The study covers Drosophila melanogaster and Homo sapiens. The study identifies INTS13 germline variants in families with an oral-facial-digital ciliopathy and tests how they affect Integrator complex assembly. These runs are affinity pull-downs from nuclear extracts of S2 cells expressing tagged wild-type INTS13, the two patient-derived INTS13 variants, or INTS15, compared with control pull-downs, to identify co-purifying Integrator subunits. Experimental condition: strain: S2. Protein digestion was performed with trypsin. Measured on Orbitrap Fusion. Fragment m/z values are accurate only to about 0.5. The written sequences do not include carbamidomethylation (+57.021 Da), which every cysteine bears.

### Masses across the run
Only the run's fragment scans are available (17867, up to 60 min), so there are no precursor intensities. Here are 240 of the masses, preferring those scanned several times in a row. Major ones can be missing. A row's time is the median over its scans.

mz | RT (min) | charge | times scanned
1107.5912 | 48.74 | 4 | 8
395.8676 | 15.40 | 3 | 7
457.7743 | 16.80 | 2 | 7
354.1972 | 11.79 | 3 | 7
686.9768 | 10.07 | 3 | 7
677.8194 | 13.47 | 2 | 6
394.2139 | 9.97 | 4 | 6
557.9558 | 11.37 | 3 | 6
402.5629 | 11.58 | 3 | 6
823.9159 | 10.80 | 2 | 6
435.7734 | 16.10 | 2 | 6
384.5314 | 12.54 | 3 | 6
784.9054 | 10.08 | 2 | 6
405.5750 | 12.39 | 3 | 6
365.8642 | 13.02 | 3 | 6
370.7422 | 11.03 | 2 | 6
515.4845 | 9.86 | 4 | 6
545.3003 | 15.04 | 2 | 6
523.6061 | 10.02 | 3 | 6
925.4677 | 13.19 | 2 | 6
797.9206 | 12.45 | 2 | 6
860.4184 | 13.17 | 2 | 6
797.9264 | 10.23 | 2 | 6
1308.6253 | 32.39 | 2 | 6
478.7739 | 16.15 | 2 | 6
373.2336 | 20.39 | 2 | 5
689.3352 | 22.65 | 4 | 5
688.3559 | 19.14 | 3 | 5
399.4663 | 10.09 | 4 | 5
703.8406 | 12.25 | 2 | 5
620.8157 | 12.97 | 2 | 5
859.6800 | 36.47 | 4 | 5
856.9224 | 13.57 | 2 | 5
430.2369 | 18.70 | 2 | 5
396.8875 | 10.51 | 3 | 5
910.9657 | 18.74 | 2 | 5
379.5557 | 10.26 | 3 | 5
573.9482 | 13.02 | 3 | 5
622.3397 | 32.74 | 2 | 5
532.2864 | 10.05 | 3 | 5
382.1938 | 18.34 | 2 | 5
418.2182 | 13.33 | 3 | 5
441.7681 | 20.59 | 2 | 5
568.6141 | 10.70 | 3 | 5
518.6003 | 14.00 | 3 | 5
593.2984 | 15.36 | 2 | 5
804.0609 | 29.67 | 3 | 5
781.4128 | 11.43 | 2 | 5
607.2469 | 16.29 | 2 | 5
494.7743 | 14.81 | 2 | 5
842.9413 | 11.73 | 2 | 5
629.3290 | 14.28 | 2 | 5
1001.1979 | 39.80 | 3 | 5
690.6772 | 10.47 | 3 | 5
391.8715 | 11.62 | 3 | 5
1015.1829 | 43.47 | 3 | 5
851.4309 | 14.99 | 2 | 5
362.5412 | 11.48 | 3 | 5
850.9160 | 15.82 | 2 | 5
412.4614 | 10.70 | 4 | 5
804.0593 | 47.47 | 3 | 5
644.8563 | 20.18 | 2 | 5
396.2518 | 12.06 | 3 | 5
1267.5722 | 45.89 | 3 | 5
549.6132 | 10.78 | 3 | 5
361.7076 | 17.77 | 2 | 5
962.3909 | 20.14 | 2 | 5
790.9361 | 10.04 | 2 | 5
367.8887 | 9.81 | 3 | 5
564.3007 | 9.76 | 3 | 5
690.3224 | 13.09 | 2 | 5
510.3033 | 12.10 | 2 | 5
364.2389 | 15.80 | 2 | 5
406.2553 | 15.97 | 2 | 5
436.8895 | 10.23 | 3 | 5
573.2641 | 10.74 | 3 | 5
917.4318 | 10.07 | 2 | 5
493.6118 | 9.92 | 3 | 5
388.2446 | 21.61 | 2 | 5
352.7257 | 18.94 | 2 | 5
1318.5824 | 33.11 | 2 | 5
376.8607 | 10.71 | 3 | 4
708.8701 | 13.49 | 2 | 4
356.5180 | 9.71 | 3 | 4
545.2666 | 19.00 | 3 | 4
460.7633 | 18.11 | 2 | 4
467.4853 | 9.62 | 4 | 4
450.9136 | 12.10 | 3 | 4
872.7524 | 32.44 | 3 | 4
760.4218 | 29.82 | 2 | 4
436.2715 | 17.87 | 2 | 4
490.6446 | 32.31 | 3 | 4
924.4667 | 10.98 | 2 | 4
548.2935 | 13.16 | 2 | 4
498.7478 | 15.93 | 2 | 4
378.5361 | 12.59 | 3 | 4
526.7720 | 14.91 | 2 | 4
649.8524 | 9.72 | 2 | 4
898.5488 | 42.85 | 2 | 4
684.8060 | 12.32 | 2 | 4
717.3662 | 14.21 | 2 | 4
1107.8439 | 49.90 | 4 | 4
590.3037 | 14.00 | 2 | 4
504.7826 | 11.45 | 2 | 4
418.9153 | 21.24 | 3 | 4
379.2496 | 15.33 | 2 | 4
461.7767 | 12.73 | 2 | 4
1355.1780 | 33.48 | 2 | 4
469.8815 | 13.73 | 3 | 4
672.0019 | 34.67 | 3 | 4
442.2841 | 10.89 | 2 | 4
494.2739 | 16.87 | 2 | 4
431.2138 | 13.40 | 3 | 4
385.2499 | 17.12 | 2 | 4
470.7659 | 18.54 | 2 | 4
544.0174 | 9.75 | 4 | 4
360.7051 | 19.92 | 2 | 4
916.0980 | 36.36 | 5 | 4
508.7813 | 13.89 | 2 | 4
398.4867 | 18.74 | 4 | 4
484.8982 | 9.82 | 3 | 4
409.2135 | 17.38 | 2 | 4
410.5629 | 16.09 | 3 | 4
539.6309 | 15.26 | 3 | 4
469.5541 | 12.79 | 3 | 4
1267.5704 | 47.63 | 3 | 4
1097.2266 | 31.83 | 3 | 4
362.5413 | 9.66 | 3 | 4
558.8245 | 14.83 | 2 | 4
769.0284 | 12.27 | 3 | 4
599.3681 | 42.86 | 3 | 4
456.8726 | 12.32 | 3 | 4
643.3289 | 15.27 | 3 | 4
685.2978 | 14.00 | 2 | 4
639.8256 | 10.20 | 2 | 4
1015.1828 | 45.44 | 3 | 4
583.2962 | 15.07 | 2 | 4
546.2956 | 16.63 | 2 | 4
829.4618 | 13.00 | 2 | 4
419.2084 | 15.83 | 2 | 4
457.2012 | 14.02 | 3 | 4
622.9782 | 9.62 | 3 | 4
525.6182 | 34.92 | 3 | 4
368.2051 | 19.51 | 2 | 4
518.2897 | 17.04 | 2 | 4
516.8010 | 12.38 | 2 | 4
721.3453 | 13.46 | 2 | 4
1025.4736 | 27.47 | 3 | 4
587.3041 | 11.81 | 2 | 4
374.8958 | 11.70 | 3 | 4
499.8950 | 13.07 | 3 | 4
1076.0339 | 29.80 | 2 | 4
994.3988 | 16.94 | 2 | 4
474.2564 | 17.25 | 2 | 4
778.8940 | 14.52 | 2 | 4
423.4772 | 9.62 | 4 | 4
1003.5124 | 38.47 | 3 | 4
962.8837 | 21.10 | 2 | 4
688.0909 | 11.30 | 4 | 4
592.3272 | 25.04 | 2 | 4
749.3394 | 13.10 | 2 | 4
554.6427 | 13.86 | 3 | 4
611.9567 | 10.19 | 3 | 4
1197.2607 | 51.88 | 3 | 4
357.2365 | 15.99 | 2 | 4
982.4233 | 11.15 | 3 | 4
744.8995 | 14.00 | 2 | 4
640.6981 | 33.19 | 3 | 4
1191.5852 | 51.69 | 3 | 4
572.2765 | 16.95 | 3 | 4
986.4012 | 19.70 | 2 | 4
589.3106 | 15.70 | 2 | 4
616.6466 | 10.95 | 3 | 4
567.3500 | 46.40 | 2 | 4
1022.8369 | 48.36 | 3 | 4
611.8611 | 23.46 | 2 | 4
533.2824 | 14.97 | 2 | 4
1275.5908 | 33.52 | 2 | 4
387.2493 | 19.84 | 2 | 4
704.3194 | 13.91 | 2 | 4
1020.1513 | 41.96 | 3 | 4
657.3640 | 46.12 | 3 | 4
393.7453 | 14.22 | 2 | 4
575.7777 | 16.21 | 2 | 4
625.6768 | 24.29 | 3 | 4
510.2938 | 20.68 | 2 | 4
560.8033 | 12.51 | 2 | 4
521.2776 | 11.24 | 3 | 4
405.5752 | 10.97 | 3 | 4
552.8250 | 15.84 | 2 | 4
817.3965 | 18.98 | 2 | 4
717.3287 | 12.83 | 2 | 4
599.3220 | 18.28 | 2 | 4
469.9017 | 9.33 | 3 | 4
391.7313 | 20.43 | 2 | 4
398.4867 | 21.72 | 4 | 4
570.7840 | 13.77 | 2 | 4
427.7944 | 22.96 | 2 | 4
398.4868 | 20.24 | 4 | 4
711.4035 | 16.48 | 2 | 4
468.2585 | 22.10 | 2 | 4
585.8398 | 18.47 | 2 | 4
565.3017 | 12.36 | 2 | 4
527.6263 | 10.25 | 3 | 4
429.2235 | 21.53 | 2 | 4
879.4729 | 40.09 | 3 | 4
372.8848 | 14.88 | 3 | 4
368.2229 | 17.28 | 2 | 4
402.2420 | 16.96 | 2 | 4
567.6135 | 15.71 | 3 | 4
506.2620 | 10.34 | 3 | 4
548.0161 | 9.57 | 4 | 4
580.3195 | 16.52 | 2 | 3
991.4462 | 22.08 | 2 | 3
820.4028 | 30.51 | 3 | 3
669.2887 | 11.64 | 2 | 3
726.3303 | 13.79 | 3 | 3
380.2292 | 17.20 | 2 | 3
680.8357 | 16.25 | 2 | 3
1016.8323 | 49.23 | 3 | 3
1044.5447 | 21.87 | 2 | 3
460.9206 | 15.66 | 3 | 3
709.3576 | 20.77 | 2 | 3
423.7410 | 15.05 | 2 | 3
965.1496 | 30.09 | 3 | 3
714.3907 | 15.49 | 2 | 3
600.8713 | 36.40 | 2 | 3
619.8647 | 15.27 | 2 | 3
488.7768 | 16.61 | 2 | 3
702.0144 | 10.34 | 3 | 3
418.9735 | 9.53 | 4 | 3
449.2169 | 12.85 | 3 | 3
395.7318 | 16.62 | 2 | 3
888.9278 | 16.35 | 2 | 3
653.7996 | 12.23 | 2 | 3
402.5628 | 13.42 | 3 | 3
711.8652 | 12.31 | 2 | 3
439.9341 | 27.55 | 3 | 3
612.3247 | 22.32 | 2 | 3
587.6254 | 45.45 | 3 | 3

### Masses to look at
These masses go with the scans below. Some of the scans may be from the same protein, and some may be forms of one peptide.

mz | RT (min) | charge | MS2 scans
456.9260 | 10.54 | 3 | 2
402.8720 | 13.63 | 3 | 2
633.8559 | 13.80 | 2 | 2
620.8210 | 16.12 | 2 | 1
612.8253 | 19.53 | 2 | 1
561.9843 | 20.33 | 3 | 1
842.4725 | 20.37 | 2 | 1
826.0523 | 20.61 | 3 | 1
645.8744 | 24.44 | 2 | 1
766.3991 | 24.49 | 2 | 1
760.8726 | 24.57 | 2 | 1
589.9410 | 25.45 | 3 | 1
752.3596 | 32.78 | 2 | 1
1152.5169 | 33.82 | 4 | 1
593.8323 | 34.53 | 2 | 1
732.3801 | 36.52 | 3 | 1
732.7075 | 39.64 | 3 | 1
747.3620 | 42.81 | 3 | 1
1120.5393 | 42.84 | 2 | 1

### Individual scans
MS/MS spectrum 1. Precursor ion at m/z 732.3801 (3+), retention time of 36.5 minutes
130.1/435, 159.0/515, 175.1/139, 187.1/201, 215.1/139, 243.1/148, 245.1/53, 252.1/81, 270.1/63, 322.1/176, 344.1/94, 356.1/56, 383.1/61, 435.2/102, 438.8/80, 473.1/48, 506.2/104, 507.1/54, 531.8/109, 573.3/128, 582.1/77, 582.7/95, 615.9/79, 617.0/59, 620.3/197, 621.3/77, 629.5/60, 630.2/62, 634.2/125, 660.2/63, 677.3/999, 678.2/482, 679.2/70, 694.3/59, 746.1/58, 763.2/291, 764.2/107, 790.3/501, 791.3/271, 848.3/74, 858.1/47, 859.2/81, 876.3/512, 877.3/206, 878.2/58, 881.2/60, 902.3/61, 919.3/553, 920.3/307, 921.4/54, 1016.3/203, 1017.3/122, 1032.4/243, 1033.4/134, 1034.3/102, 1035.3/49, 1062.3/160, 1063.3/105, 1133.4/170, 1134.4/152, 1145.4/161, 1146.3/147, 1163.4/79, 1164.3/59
Candidate: HNGPLDELWTLELGNAIFR - high
Peaks accounted for:
ion	m/z
imm. W	159.0
y1	175.1
y2	322.1
y3	435.2
b8²⁺	438.8
y4	506.2
b9²⁺	531.8
b10-H2O²⁺	573.3
b10²⁺	582.7
y5	620.3
y5 13C	621.3
b6	634.2
y6	677.3
y6 13C	678.2
b12-H2O²⁺	694.3
b7-NH3	746.1
b7	763.2
b7 13C	764.2
y7	790.3
y7 13C	791.3
a8	848.3
b8-NH3	859.2
b8	876.3
b8 13C	877.3
y8-NH3	902.3
y8	919.3
y8 13C	920.3
y9	1032.4
y9 13C	1033.4
b9	1062.3
b9 13C	1063.3
y10	1133.4
y10 13C	1134.4
b10-H2O	1145.4
b10-H2O 13C	1146.3
b10	1163.4
b10 13C	1164.3

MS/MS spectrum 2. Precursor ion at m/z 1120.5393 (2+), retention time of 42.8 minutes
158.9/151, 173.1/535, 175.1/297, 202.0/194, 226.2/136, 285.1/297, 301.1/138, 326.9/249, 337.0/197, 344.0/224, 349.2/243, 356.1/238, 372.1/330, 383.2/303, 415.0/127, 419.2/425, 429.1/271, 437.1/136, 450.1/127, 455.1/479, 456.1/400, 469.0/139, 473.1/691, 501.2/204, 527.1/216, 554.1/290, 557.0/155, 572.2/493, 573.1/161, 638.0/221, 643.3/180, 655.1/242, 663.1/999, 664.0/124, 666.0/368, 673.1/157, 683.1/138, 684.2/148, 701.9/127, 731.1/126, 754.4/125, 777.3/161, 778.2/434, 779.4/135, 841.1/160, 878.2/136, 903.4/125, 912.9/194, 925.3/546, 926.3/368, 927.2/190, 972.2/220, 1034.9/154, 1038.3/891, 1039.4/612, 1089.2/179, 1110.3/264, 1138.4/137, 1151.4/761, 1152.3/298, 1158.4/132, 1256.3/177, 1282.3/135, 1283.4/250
Candidate: TVSNAVEAWMLLFDDEMLR - high
Peaks accounted for:
ion	m/z
imm. W	158.9
a2	173.1
y1	175.1
y3	419.2
b5-H2O	455.1
b5	473.1
b6	572.2
b6 13C	573.1
y5	663.1
y5 13C	664.0
b7-NH3	684.2
b8-H2O	754.4
y6	778.2
y6 13C	779.4
y7	925.3
y7 13C	926.3
y8	1038.3
y8 13C	1039.4
y9	1151.4
y9 13C	1152.3

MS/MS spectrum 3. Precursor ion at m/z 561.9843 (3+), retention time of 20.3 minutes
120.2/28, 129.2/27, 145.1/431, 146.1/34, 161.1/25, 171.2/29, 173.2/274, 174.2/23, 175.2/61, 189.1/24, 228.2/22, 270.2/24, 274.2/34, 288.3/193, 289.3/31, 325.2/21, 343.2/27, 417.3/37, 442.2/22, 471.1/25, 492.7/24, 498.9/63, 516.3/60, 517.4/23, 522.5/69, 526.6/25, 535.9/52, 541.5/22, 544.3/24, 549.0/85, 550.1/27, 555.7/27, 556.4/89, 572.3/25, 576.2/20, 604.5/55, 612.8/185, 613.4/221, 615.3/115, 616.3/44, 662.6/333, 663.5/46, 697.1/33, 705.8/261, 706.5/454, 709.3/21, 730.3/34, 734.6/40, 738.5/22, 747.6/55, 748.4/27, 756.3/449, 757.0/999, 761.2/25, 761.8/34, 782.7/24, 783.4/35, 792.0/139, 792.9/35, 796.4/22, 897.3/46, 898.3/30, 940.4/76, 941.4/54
Candidate: TATSVQRPLDVVELR - high
Peaks accounted for:
ion	m/z
a2	145.1
b2	173.2
y1	175.2
b3	274.2
y2	288.3
b4-H2O	343.2
y3	417.3
y4	516.3
y4 13C	517.4
y9²⁺	549.0
precursor-H2O³⁺	556.4
y10²⁺	612.8
y5	615.3
y5 13C	616.3
y11²⁺	662.6
y12²⁺	705.8
y6	730.3
y13²⁺	756.3
y14²⁺	792.0

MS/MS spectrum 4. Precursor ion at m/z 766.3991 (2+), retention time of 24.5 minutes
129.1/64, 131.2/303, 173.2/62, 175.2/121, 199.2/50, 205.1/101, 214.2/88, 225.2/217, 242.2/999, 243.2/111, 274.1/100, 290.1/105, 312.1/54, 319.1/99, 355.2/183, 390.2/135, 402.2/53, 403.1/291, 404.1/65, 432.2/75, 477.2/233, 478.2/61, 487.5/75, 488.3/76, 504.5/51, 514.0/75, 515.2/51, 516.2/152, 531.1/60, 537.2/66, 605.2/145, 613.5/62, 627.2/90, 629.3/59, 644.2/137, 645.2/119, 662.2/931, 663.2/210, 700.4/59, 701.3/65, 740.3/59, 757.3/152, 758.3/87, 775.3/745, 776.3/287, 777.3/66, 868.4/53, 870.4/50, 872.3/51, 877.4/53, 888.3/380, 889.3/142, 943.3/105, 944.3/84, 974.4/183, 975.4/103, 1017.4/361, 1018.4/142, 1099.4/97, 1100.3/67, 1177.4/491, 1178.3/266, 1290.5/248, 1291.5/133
Candidate: LQICEILGQSSQR - high
Peaks accounted for:
ion	m/z
y1	175.2
a2	214.2
b2-NH3	225.2
b2	242.2
b3	355.2
y3	390.2
y4	477.2
y4 13C	478.2
y5	605.2
b5-NH3	627.2
b5	644.2
y6	662.2
y6 13C	663.2
b6-NH3	740.3
y7	775.3
y7 13C	776.3
y8	888.3
y8 13C	889.3
y9	1017.4
y9 13C	1018.4
y10	1177.4
y10 13C	1178.3
y11	1290.5
y11 13C	1291.5

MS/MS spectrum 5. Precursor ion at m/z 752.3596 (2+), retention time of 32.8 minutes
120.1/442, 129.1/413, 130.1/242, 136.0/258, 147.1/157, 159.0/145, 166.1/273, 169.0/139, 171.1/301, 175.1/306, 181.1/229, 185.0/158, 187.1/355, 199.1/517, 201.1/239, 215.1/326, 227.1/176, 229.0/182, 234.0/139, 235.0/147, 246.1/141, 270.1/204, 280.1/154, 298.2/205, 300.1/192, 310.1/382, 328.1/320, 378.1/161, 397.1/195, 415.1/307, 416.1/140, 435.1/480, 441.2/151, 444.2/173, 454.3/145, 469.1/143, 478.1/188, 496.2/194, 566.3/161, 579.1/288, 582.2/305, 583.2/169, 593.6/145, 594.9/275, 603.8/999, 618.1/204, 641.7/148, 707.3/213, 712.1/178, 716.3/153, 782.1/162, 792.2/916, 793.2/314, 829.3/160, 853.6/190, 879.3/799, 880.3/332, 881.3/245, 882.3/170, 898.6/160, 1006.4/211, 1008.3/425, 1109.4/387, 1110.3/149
Candidate: [-17.0265]-QWPTESPLFGGSSK - high
Peaks accounted for:
ion	m/z
imm. F	120.1
y1-H2O	129.1
y1	147.1
imm. W	159.0
y2	234.0
a2	270.1
b2-H2O	280.1
b2	298.2
y4	378.1
y5	435.1
b4-H2O	478.1
b4	496.2
y6	582.2
y12²⁺	603.8
b6	712.1
y8	792.2
y8 13C	793.2
y9	879.3
y9 13C	880.3
y10	1008.3
y11	1109.4
y11 13C	1110.3

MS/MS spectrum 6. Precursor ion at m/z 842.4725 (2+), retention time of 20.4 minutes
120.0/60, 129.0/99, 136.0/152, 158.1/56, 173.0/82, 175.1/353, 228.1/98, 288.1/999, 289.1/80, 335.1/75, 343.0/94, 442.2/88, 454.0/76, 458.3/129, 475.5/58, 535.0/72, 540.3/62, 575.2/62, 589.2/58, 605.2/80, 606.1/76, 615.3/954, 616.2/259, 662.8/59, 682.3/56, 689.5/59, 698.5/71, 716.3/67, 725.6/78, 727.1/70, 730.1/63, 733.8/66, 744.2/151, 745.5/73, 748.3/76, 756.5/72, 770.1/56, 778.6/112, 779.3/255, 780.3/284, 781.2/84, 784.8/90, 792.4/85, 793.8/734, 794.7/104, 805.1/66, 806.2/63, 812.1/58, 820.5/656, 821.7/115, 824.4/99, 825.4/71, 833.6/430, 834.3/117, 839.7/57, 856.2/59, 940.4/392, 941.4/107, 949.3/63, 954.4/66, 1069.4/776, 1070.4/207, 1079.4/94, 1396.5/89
The same neutral mass as scan 3, in a different charge state and at about the same time. The peaks in common include that scan's b2, y1, y2, y5, y13²⁺ and y14²⁺.
Candidate: TATSVQRPLDVVELR - high
Peaks accounted for:
ion	m/z
y1-NH3	158.1
b2	173.0
y1	175.1
y2	288.1
b4-H2O	343.0
b5-H2O	442.2
y5	615.3
y5 13C	616.2
a7	716.3
b7	744.2
y13²⁺	756.5
y14²⁺	792.4
b8-NH3	824.4
precursor-H2O²⁺	833.6
precursor-NH3²⁺	834.3
y8	940.4
y8 13C	941.4
b9	954.4
b10	1069.4
b10 13C	1070.4
y9-NH3	1079.4
b13	1396.5

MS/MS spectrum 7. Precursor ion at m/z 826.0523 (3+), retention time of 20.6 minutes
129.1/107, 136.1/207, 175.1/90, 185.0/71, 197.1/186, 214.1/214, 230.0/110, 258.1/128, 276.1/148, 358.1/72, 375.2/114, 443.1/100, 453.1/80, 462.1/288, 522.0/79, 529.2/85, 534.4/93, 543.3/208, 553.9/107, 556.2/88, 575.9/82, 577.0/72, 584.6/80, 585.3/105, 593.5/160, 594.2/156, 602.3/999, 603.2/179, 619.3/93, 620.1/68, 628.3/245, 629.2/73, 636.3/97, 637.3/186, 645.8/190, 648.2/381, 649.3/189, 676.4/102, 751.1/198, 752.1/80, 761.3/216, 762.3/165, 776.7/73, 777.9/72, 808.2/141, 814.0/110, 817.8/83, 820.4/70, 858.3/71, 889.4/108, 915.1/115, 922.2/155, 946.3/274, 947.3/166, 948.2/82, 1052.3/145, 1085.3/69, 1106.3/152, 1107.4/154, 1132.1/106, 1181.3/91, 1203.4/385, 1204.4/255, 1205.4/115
Candidate: GRPPNNN[+0.9840]GNYTSPCGQLWSVTR - fairly high
Peaks accounted for:
ion	m/z
imm. Y	136.1
y1	175.1
b2-NH3	197.1
b2	214.1
y2-H2O	258.1
y2	276.1
y3-NH3	358.1
y3	375.2
y4	462.1
b5	522.0
b10²⁺	543.3
y9²⁺	553.9
b11-H2O²⁺	584.6
y10²⁺	602.3
b12-H2O²⁺	628.3
b6	636.3
y11²⁺	645.8
y5	648.2
y5 13C	649.3
b7	751.1
b7 13C	752.1
y6	761.3
b8	808.2
b16²⁺	858.3
y7	889.4
b17²⁺	915.1
b9	922.2
y8	946.3
y8 13C	947.3
b10	1085.3
y9	1106.3
y20²⁺	1132.1
y10	1203.4
y10 13C	1204.4

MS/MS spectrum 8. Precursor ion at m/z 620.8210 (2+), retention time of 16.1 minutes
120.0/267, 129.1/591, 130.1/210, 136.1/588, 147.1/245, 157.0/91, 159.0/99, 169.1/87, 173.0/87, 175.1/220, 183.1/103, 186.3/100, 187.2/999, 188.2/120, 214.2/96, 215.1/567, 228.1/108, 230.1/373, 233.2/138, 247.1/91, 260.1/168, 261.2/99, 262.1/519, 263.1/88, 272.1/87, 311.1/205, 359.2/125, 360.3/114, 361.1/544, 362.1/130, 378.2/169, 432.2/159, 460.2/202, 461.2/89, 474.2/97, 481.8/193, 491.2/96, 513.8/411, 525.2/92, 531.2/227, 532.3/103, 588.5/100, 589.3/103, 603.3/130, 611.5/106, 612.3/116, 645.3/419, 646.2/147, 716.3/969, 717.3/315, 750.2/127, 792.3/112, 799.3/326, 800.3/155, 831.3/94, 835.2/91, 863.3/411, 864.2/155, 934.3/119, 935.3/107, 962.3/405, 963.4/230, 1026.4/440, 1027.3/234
Candidate: TLYM[+15.9949]ANAVVSR - high
Peaks accounted for:
ion	m/z
imm. Y	136.1
y1-H2O	157.0
y1	175.1
a2	187.2
b2	215.1
y2	262.1
y3	361.1
y3 13C	362.1
b3	378.2
y8²⁺	432.2
y4	460.2
y9²⁺	513.8
b4	525.2
y5	531.2
y5 13C	532.3
y6	645.3
y6 13C	646.2
y7	716.3
y7 13C	717.3
y8	863.3
y8 13C	864.2
b9-NH3	962.3
b9-NH3 13C	963.4
y9	1026.4
y9 13C	1027.3

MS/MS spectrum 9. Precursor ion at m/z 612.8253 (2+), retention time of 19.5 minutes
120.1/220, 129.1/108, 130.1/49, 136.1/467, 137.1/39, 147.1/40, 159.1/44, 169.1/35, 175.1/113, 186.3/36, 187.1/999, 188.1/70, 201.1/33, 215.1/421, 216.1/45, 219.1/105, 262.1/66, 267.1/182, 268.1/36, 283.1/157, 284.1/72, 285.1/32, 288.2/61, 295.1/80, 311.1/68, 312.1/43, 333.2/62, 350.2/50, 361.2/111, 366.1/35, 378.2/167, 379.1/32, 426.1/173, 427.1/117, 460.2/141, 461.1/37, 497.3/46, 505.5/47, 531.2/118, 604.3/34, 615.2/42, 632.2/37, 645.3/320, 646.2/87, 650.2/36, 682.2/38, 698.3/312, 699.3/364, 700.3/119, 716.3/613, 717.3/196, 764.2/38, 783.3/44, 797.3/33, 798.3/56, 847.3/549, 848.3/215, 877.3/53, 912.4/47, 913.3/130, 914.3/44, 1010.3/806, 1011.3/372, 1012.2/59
Relative to scan 8, this peptide measures about 15.99 Da lighter. The peaks in common include scan 8's b3, y1, y2, y3, y4, y5, y6 and y7. Shifted by that mass: scan 8's y8 to 847.3, y9 to 1010.3.
Candidate: TLYMANAVVSR - high
Peaks accounted for:
ion	m/z
imm. Y	136.1
y1	175.1
a2	187.1
b2	215.1
y2	262.1
y3	361.2
b3	378.2
b3 13C	379.1
y4	460.2
y4 13C	461.1
y5	531.2
y6	645.3
y6 13C	646.2
y7-NH3	699.3
y7-NH3 13C	700.3
y7	716.3
y7 13C	717.3
y8	847.3
y8 13C	848.3
y9	1010.3
y9 13C	1011.3

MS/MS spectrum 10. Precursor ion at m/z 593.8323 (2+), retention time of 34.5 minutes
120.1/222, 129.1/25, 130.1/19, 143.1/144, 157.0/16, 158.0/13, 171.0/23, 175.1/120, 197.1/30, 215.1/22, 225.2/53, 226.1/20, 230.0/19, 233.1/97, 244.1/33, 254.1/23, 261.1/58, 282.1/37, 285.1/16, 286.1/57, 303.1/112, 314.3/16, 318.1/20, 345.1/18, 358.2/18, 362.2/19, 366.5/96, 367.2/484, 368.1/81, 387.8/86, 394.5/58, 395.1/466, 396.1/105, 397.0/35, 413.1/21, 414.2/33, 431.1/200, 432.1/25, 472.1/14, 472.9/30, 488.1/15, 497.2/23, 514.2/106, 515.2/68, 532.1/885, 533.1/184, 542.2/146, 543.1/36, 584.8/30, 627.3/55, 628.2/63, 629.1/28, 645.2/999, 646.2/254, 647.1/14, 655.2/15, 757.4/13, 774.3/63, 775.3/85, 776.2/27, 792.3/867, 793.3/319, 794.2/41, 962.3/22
Candidate: [-17.0265]-QLGLFLTQQR - high
Peaks accounted for:
ion	m/z
imm. F	120.1
y1	175.1
a2	197.1
b2	225.2
a3	254.1
b3	282.1
y2-H2O	285.1
y2-NH3	286.1
y2	303.1
a4	367.2
y6-H2O²⁺	387.8
b4	395.1
b4 13C	396.1
y3-H2O	413.1
y3-NH3	414.2
y3	431.1
y3 13C	432.1
y4-H2O or a5	514.2
y4	532.1
y4 13C	533.1
b5	542.2
b5 13C	543.1
precursor-H2O²⁺	584.8
y5-NH3	628.2
y5-NH3 13C	629.1
y5	645.2
y5 13C	646.2
y6-H2O	774.3
y6-NH3	775.3
y6-NH3 13C	776.2
y6	792.3
y6 13C	793.3
y8	962.3

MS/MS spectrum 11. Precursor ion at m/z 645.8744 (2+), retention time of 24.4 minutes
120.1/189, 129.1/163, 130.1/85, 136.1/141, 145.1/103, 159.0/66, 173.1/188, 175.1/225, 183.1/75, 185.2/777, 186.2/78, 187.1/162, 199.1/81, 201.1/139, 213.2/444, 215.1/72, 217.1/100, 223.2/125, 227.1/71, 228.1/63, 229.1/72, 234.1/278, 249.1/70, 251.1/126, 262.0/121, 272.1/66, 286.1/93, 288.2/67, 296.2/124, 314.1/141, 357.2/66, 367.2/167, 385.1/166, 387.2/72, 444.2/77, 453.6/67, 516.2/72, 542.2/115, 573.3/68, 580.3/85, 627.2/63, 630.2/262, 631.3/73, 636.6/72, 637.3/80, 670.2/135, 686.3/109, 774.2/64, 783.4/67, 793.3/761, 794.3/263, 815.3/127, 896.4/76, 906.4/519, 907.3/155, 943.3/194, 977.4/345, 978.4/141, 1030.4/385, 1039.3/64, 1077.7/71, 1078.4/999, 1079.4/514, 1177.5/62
Candidate: IVTAIYNEVLR - high
Peaks accounted for:
ion	m/z
imm. Y	136.1
y1	175.1
a2	185.2
b2	213.2
a3	286.1
y2	288.2
b3-H2O	296.2
b3	314.1
a4	357.2
b4-H2O	367.2
b4	385.1
y3	387.2
y7²⁺	453.6
y4	516.2
y10-H2O²⁺	580.3
y5	630.2
y5 13C	631.3
y6	793.3
y6 13C	794.3
y7	906.4
y7 13C	907.3
y8	977.4
y8 13C	978.4
y9	1078.4
y9 13C	1079.4
y10	1177.5

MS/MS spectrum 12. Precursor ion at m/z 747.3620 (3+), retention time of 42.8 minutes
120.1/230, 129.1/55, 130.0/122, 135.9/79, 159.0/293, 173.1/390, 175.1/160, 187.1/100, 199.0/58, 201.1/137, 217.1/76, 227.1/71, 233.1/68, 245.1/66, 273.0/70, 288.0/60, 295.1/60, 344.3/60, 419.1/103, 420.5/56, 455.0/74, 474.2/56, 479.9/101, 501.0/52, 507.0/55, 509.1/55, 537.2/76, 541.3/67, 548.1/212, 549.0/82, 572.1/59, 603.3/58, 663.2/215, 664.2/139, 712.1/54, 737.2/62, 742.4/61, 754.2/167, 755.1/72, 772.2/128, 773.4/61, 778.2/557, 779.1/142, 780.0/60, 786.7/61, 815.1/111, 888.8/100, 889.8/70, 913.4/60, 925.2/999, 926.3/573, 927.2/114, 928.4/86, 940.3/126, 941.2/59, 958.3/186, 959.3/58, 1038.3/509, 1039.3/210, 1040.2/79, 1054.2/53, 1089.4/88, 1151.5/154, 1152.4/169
The same neutral mass as scan 2, in a different charge state and at about the same time. The peaks in common include scan 2's b6, y1, y3, y5, y6, y7, y8 and y9.
Candidate: TVSNAVEAWMLLFDDEMLR - high
Peaks accounted for:
ion	m/z
imm. F	120.1
imm. W	159.0
a2	173.1
y1	175.1
b2	201.1
y3	419.1
b5-H2O	455.0
b9²⁺	479.9
y4	548.1
y4 13C	549.0
b6	572.1
y5	663.2
b8-H2O	754.2
b8	772.2
y6	778.2
y6 13C	779.1
y7	925.2
y7 13C	926.3
b9-H2O	940.3
b9-H2O 13C	941.2
b9	958.3
b9 13C	959.3
y8	1038.3
y8 13C	1039.3
b10	1089.4
y9	1151.5

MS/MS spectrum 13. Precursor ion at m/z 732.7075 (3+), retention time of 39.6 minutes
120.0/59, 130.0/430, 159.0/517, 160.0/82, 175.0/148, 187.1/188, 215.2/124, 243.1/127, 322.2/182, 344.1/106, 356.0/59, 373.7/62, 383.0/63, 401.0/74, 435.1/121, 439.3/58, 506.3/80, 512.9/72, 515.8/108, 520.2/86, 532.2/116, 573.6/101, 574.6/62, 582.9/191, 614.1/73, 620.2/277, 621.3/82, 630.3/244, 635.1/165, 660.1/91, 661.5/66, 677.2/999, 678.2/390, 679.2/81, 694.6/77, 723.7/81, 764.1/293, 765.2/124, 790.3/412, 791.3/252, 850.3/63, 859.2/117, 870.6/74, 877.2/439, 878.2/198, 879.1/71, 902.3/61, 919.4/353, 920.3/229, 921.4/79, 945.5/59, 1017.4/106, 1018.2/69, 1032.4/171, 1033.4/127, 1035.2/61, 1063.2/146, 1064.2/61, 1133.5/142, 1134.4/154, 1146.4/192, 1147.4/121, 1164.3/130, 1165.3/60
Relative to scan 1, this peptide measures about 0.98 Da heavier. Shared peaks include that scan's y3, y4, y5, y6, y7, y8, y9 and y10.
Candidate: HN[+0.9840]GPLDELWTLELGNAIFR - fairly high
Peaks accounted for:
ion	m/z
imm. F	120.0
imm. W	159.0
y1	175.0
y2	322.2
y3	435.1
b8²⁺	439.3
y4	506.3
b5	520.2
b9²⁺	532.2
b10-H2O²⁺	573.6
b10²⁺	582.9
y5	620.2
y5 13C	621.3
b11-H2O²⁺	630.3
b6	635.1
y11²⁺ or y6-NH3	660.1
y6	677.2
y6 13C	678.2
b12-H2O²⁺	694.6
b7	764.1
b7 13C	765.2
y7	790.3
y7 13C	791.3
b8-H2O	859.2
b8	877.2
b8 13C	878.2
y8-NH3	902.3
y8	919.4
y8 13C	920.3
y9	1032.4
y9 13C	1033.4
b9	1063.2
b9 13C	1064.2
y10	1133.5
b10-H2O	1146.4
b10-H2O 13C	1147.4
b10	1164.3
b10 13C	1165.3

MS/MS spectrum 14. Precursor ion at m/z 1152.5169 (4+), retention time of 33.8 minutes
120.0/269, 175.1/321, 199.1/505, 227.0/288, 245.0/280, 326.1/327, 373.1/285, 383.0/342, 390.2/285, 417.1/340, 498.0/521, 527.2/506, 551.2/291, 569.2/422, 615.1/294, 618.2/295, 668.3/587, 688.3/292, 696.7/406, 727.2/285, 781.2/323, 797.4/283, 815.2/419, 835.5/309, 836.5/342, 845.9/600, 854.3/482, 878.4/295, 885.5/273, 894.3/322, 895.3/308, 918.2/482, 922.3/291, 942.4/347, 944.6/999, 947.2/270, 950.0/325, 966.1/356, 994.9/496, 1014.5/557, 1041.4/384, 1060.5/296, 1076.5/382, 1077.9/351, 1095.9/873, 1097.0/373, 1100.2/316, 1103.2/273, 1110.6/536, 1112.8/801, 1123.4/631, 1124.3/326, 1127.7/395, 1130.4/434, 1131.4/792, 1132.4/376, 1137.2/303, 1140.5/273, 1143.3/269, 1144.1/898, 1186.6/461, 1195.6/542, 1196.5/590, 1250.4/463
Candidate: LIPLDGDAVFCCGLSSQVDAVQAYEQTSEACQQFYEHSQR - fairly high
Peaks accounted for:
ion	m/z
imm. F	120.0
y1	175.1
a2	199.1
b2	227.0
y3-NH3	373.1
y3	390.2
y4	527.2
y13²⁺	835.5
y21³⁺	854.3
b9	894.3
b10	1041.4

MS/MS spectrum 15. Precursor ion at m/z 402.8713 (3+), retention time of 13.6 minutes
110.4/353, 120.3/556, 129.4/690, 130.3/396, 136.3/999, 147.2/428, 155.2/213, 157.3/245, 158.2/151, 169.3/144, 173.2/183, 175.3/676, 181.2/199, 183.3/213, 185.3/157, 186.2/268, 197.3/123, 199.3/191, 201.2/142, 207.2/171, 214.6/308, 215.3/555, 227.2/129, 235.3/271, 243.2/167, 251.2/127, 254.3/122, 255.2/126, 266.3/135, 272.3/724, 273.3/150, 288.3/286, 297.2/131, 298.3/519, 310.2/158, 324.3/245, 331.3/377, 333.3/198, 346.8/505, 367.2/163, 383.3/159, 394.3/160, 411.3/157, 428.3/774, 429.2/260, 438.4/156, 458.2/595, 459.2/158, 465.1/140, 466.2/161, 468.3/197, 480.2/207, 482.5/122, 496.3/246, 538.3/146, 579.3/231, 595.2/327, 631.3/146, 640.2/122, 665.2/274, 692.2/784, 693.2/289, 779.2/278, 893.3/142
Candidate: LEANSPHWPR - high
Peaks accounted for:
ion	m/z
y1	175.3
a2	215.3
b2	243.2
y2	272.3
y5²⁺	346.8
b4	428.3
b4 13C	429.2
y3	458.2
y3 13C	459.2
b8²⁺	468.3
y4	595.2
y5	692.2
y5 13C	693.2
y6	779.2
y7	893.3

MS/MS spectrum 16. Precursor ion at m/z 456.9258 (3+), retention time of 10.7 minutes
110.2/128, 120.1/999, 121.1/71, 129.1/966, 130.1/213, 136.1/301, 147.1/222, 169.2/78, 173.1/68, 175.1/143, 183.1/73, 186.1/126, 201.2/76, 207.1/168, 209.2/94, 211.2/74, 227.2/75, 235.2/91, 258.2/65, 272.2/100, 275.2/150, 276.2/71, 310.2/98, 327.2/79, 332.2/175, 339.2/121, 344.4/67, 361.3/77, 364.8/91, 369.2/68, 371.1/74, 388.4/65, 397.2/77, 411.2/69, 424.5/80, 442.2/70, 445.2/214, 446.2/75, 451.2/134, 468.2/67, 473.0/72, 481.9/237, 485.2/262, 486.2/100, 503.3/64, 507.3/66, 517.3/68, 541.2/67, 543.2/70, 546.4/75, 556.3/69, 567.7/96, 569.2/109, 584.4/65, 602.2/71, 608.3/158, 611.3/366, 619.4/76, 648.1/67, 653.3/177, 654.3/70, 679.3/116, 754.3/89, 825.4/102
Candidate: FSTAHATPAPLKK - high
Peaks accounted for:
ion	m/z
imm. H	110.2
imm. F	120.1
y1-H2O	129.1
y1	147.1
a2	207.1
b2	235.2
y2	275.2
y6²⁺	327.2
y3	388.4
precursor-H2O³⁺	451.2
y9²⁺	481.9
y4	485.2
y4 13C	486.2
y10²⁺	517.3
y5	556.3
y11²⁺	567.7
y12²⁺	611.3
y6	653.3
y6 13C	654.3
y7	754.3
y8	825.4

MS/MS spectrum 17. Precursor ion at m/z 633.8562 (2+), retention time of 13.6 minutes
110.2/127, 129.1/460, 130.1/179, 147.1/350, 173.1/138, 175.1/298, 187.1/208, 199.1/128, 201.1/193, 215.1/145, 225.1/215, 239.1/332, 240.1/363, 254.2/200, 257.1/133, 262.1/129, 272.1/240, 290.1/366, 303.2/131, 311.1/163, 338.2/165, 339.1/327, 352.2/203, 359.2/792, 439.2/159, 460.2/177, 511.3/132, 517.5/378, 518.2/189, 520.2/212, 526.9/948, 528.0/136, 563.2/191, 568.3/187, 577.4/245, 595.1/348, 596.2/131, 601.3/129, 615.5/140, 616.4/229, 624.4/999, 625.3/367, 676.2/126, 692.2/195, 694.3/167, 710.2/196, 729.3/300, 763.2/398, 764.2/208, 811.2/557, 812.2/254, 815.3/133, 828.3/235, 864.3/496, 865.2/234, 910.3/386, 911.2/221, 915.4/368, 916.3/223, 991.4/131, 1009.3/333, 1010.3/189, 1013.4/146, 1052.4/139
Candidate: LTHSVGVLTPDK - high
Peaks accounted for:
ion	m/z
imm. H	110.2
y1-H2O	129.1
y1	147.1
a2	187.1
b2	215.1
y2	262.1
b3	352.2
y3	359.2
b4	439.2
y4	460.2
b5-H2O	520.2
y10²⁺	526.9
y11²⁺ or b6-H2O	577.4
b6	595.1
b6 13C	596.2
precursor-H2O²⁺	624.4
b7-H2O	676.2
b7	694.3
y7	729.3
y8	828.3
y9	915.4
y9 13C	916.3
y10	1052.4

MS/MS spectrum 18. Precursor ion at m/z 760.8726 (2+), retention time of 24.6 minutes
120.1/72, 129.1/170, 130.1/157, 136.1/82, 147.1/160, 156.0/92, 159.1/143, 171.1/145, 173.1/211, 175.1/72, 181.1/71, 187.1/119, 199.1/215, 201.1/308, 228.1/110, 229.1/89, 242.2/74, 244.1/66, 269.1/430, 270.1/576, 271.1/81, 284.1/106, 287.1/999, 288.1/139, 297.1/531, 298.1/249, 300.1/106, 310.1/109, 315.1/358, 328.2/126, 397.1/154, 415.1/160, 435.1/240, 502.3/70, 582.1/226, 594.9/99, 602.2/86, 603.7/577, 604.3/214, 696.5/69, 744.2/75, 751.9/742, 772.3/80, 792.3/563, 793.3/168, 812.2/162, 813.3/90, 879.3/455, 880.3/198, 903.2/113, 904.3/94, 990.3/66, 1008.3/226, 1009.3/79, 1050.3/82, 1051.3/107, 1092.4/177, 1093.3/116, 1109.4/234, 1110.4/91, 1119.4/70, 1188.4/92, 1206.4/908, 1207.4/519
Compared with scan 5, the neutral mass is about 17.03 Da heavier. The peaks in common include that scan's y1, y5, y6, y8, y9, y10, y11 and y12²⁺. Shifted by that mass: scan 5's b2 to 315.1.
Candidate: QWPTESPLFGGSSK - high
Peaks accounted for:
ion	m/z
imm. F	120.1
y1	147.1
imm. W	159.1
a2	287.1
b2-H2O	297.1
b2	315.1
y5	435.1
y6	582.1
y12-H2O²⁺	594.9
y12²⁺	603.7
precursor-H2O²⁺	751.9
y8	792.3
y8 13C	793.3
y9	879.3
y9 13C	880.3
y10-H2O	990.3
y10	1008.3
y10 13C	1009.3
y11-NH3	1092.4
y11-NH3 13C	1093.3
y11	1109.4
y11 13C	1110.4
y12-H2O	1188.4
y12	1206.4
y12 13C	1207.4

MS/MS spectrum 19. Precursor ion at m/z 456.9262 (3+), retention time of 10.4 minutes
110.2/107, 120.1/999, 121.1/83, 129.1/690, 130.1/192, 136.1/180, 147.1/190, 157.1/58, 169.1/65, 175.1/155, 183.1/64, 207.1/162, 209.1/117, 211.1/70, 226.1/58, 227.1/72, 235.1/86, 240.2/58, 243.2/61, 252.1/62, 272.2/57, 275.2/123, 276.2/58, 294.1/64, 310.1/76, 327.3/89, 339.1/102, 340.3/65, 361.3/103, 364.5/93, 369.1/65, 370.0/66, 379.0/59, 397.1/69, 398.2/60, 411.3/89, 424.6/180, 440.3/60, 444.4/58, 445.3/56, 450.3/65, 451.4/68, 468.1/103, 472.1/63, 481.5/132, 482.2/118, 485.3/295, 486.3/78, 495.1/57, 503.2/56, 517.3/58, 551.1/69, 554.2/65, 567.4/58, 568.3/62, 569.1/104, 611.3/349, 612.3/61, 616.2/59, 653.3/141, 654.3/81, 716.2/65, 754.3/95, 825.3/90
Same precursor as scan 16 and at about the same time. Shared peaks include scan 16's y2, y4, y6, y6²⁺, y7, y8, y10²⁺ and y12²⁺.
Candidate: FSTAHATPAPLKK - high
Peaks accounted for:
ion	m/z
imm. H	110.2
imm. F	120.1
y1-H2O	129.1
y1	147.1
a2	207.1
b2	235.1
y2	275.2
y6²⁺	327.3
b10-H2O²⁺ or y9²⁺	482.2
y4	485.3
y4 13C	486.3
y10²⁺	517.3
y12²⁺	611.3
y6	653.3
b7	716.2
y7	754.3
y8	825.3

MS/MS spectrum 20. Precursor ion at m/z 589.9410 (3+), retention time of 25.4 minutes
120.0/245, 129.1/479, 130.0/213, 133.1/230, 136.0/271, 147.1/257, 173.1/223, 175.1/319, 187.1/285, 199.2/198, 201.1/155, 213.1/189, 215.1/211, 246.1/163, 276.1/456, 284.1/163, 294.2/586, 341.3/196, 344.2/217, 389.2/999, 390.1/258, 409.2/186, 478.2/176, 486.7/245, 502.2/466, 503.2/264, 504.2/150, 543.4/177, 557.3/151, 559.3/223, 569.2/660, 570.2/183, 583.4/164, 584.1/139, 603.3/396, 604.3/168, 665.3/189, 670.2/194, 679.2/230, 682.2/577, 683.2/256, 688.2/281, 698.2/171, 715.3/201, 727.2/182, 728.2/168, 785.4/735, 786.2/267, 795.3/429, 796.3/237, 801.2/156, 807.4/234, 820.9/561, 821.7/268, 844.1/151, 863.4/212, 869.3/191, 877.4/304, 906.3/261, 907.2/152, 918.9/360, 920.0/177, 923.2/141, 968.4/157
Candidate: CPDKDVEQLICDFK with an M+1 precursor - fairly high / CDPKDVEQLICDFK with an M+1 precursor - very low
Fragments explained for the leading candidate:
ion	m/z
imm. F	120.0
y1-H2O	129.1
a1	133.1
y1	147.1
y2-H2O	276.1
y2	294.2
y3	409.2
b8²⁺	486.7
b9²⁺	543.4
y4	569.2
y4 13C	570.2
y5	682.2
y5 13C	683.2
b6-NH3 or y11²⁺	698.2
b6	715.3
y6	795.3
y6 13C	796.3

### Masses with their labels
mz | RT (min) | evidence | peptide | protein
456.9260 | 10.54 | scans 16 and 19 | FSTAHATPAPLKK | FI03247p (C5WLU7)
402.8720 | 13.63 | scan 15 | LEANSPHWPR | FI03247p (C5WLU7)
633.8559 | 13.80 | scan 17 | LTHSVGVLTPDK | FI03247p (C5WLU7)
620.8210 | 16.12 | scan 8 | TLYM[+15.9949]ANAVVSR | FI03247p (C5WLU7)
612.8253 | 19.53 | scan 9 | TLYMANAVVSR | FI03247p (C5WLU7)
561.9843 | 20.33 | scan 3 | TATSVQRPLDVVELR | FI03247p (C5WLU7)
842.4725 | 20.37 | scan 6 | TATSVQRPLDVVELR | FI03247p (C5WLU7)
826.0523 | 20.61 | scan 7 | GRPPNNN[+0.9840]GNYTSPCGQLWSVTR | FI03247p (C5WLU7)
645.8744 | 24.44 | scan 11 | IVTAIYNEVLR | bur
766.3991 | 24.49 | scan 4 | LQICEILGQSSQR | FI03247p (C5WLU7)
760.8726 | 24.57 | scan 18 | QWPTESPLFGGSSK | FI03247p (C5WLU7)
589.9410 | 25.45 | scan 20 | CPDKDVEQLICDFK with an M+1 precursor | FI03247p (C5WLU7)
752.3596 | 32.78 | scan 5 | [-17.0265]-QWPTESPLFGGSSK | FI03247p (C5WLU7)
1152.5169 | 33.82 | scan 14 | LIPLDGDAVFCCGLSSQVDAVQAYEQTSEACQQFYEHSQR | FI03247p (C5WLU7)
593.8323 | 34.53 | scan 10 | [-17.0265]-QLGLFLTQQR | FI03247p (C5WLU7)
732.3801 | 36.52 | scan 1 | HNGPLDELWTLELGNAIFR | FI03247p (C5WLU7)
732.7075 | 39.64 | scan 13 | HN[+0.9840]GPLDELWTLELGNAIFR | FI03247p (C5WLU7)
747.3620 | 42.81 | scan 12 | TVSNAVEAWMLLFDDEMLR | FI03247p (C5WLU7)
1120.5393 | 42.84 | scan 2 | TVSNAVEAWMLLFDDEMLR | FI03247p (C5WLU7)

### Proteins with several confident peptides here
- Scans 1, 2, 3, 4, 5, 6, 7, 8, 9, 10, 12, 13, 14, 15, 16, 17, 18, 19 and 20: 13 peptides of FI03247p (CG13151-RA, C5WLU7). These scans cover residues 119-140, 164-182, 197-211, 228-246, 313-323, 327-340, 372-448, 490-499, 517-529 and 540-551 of its 625 residues.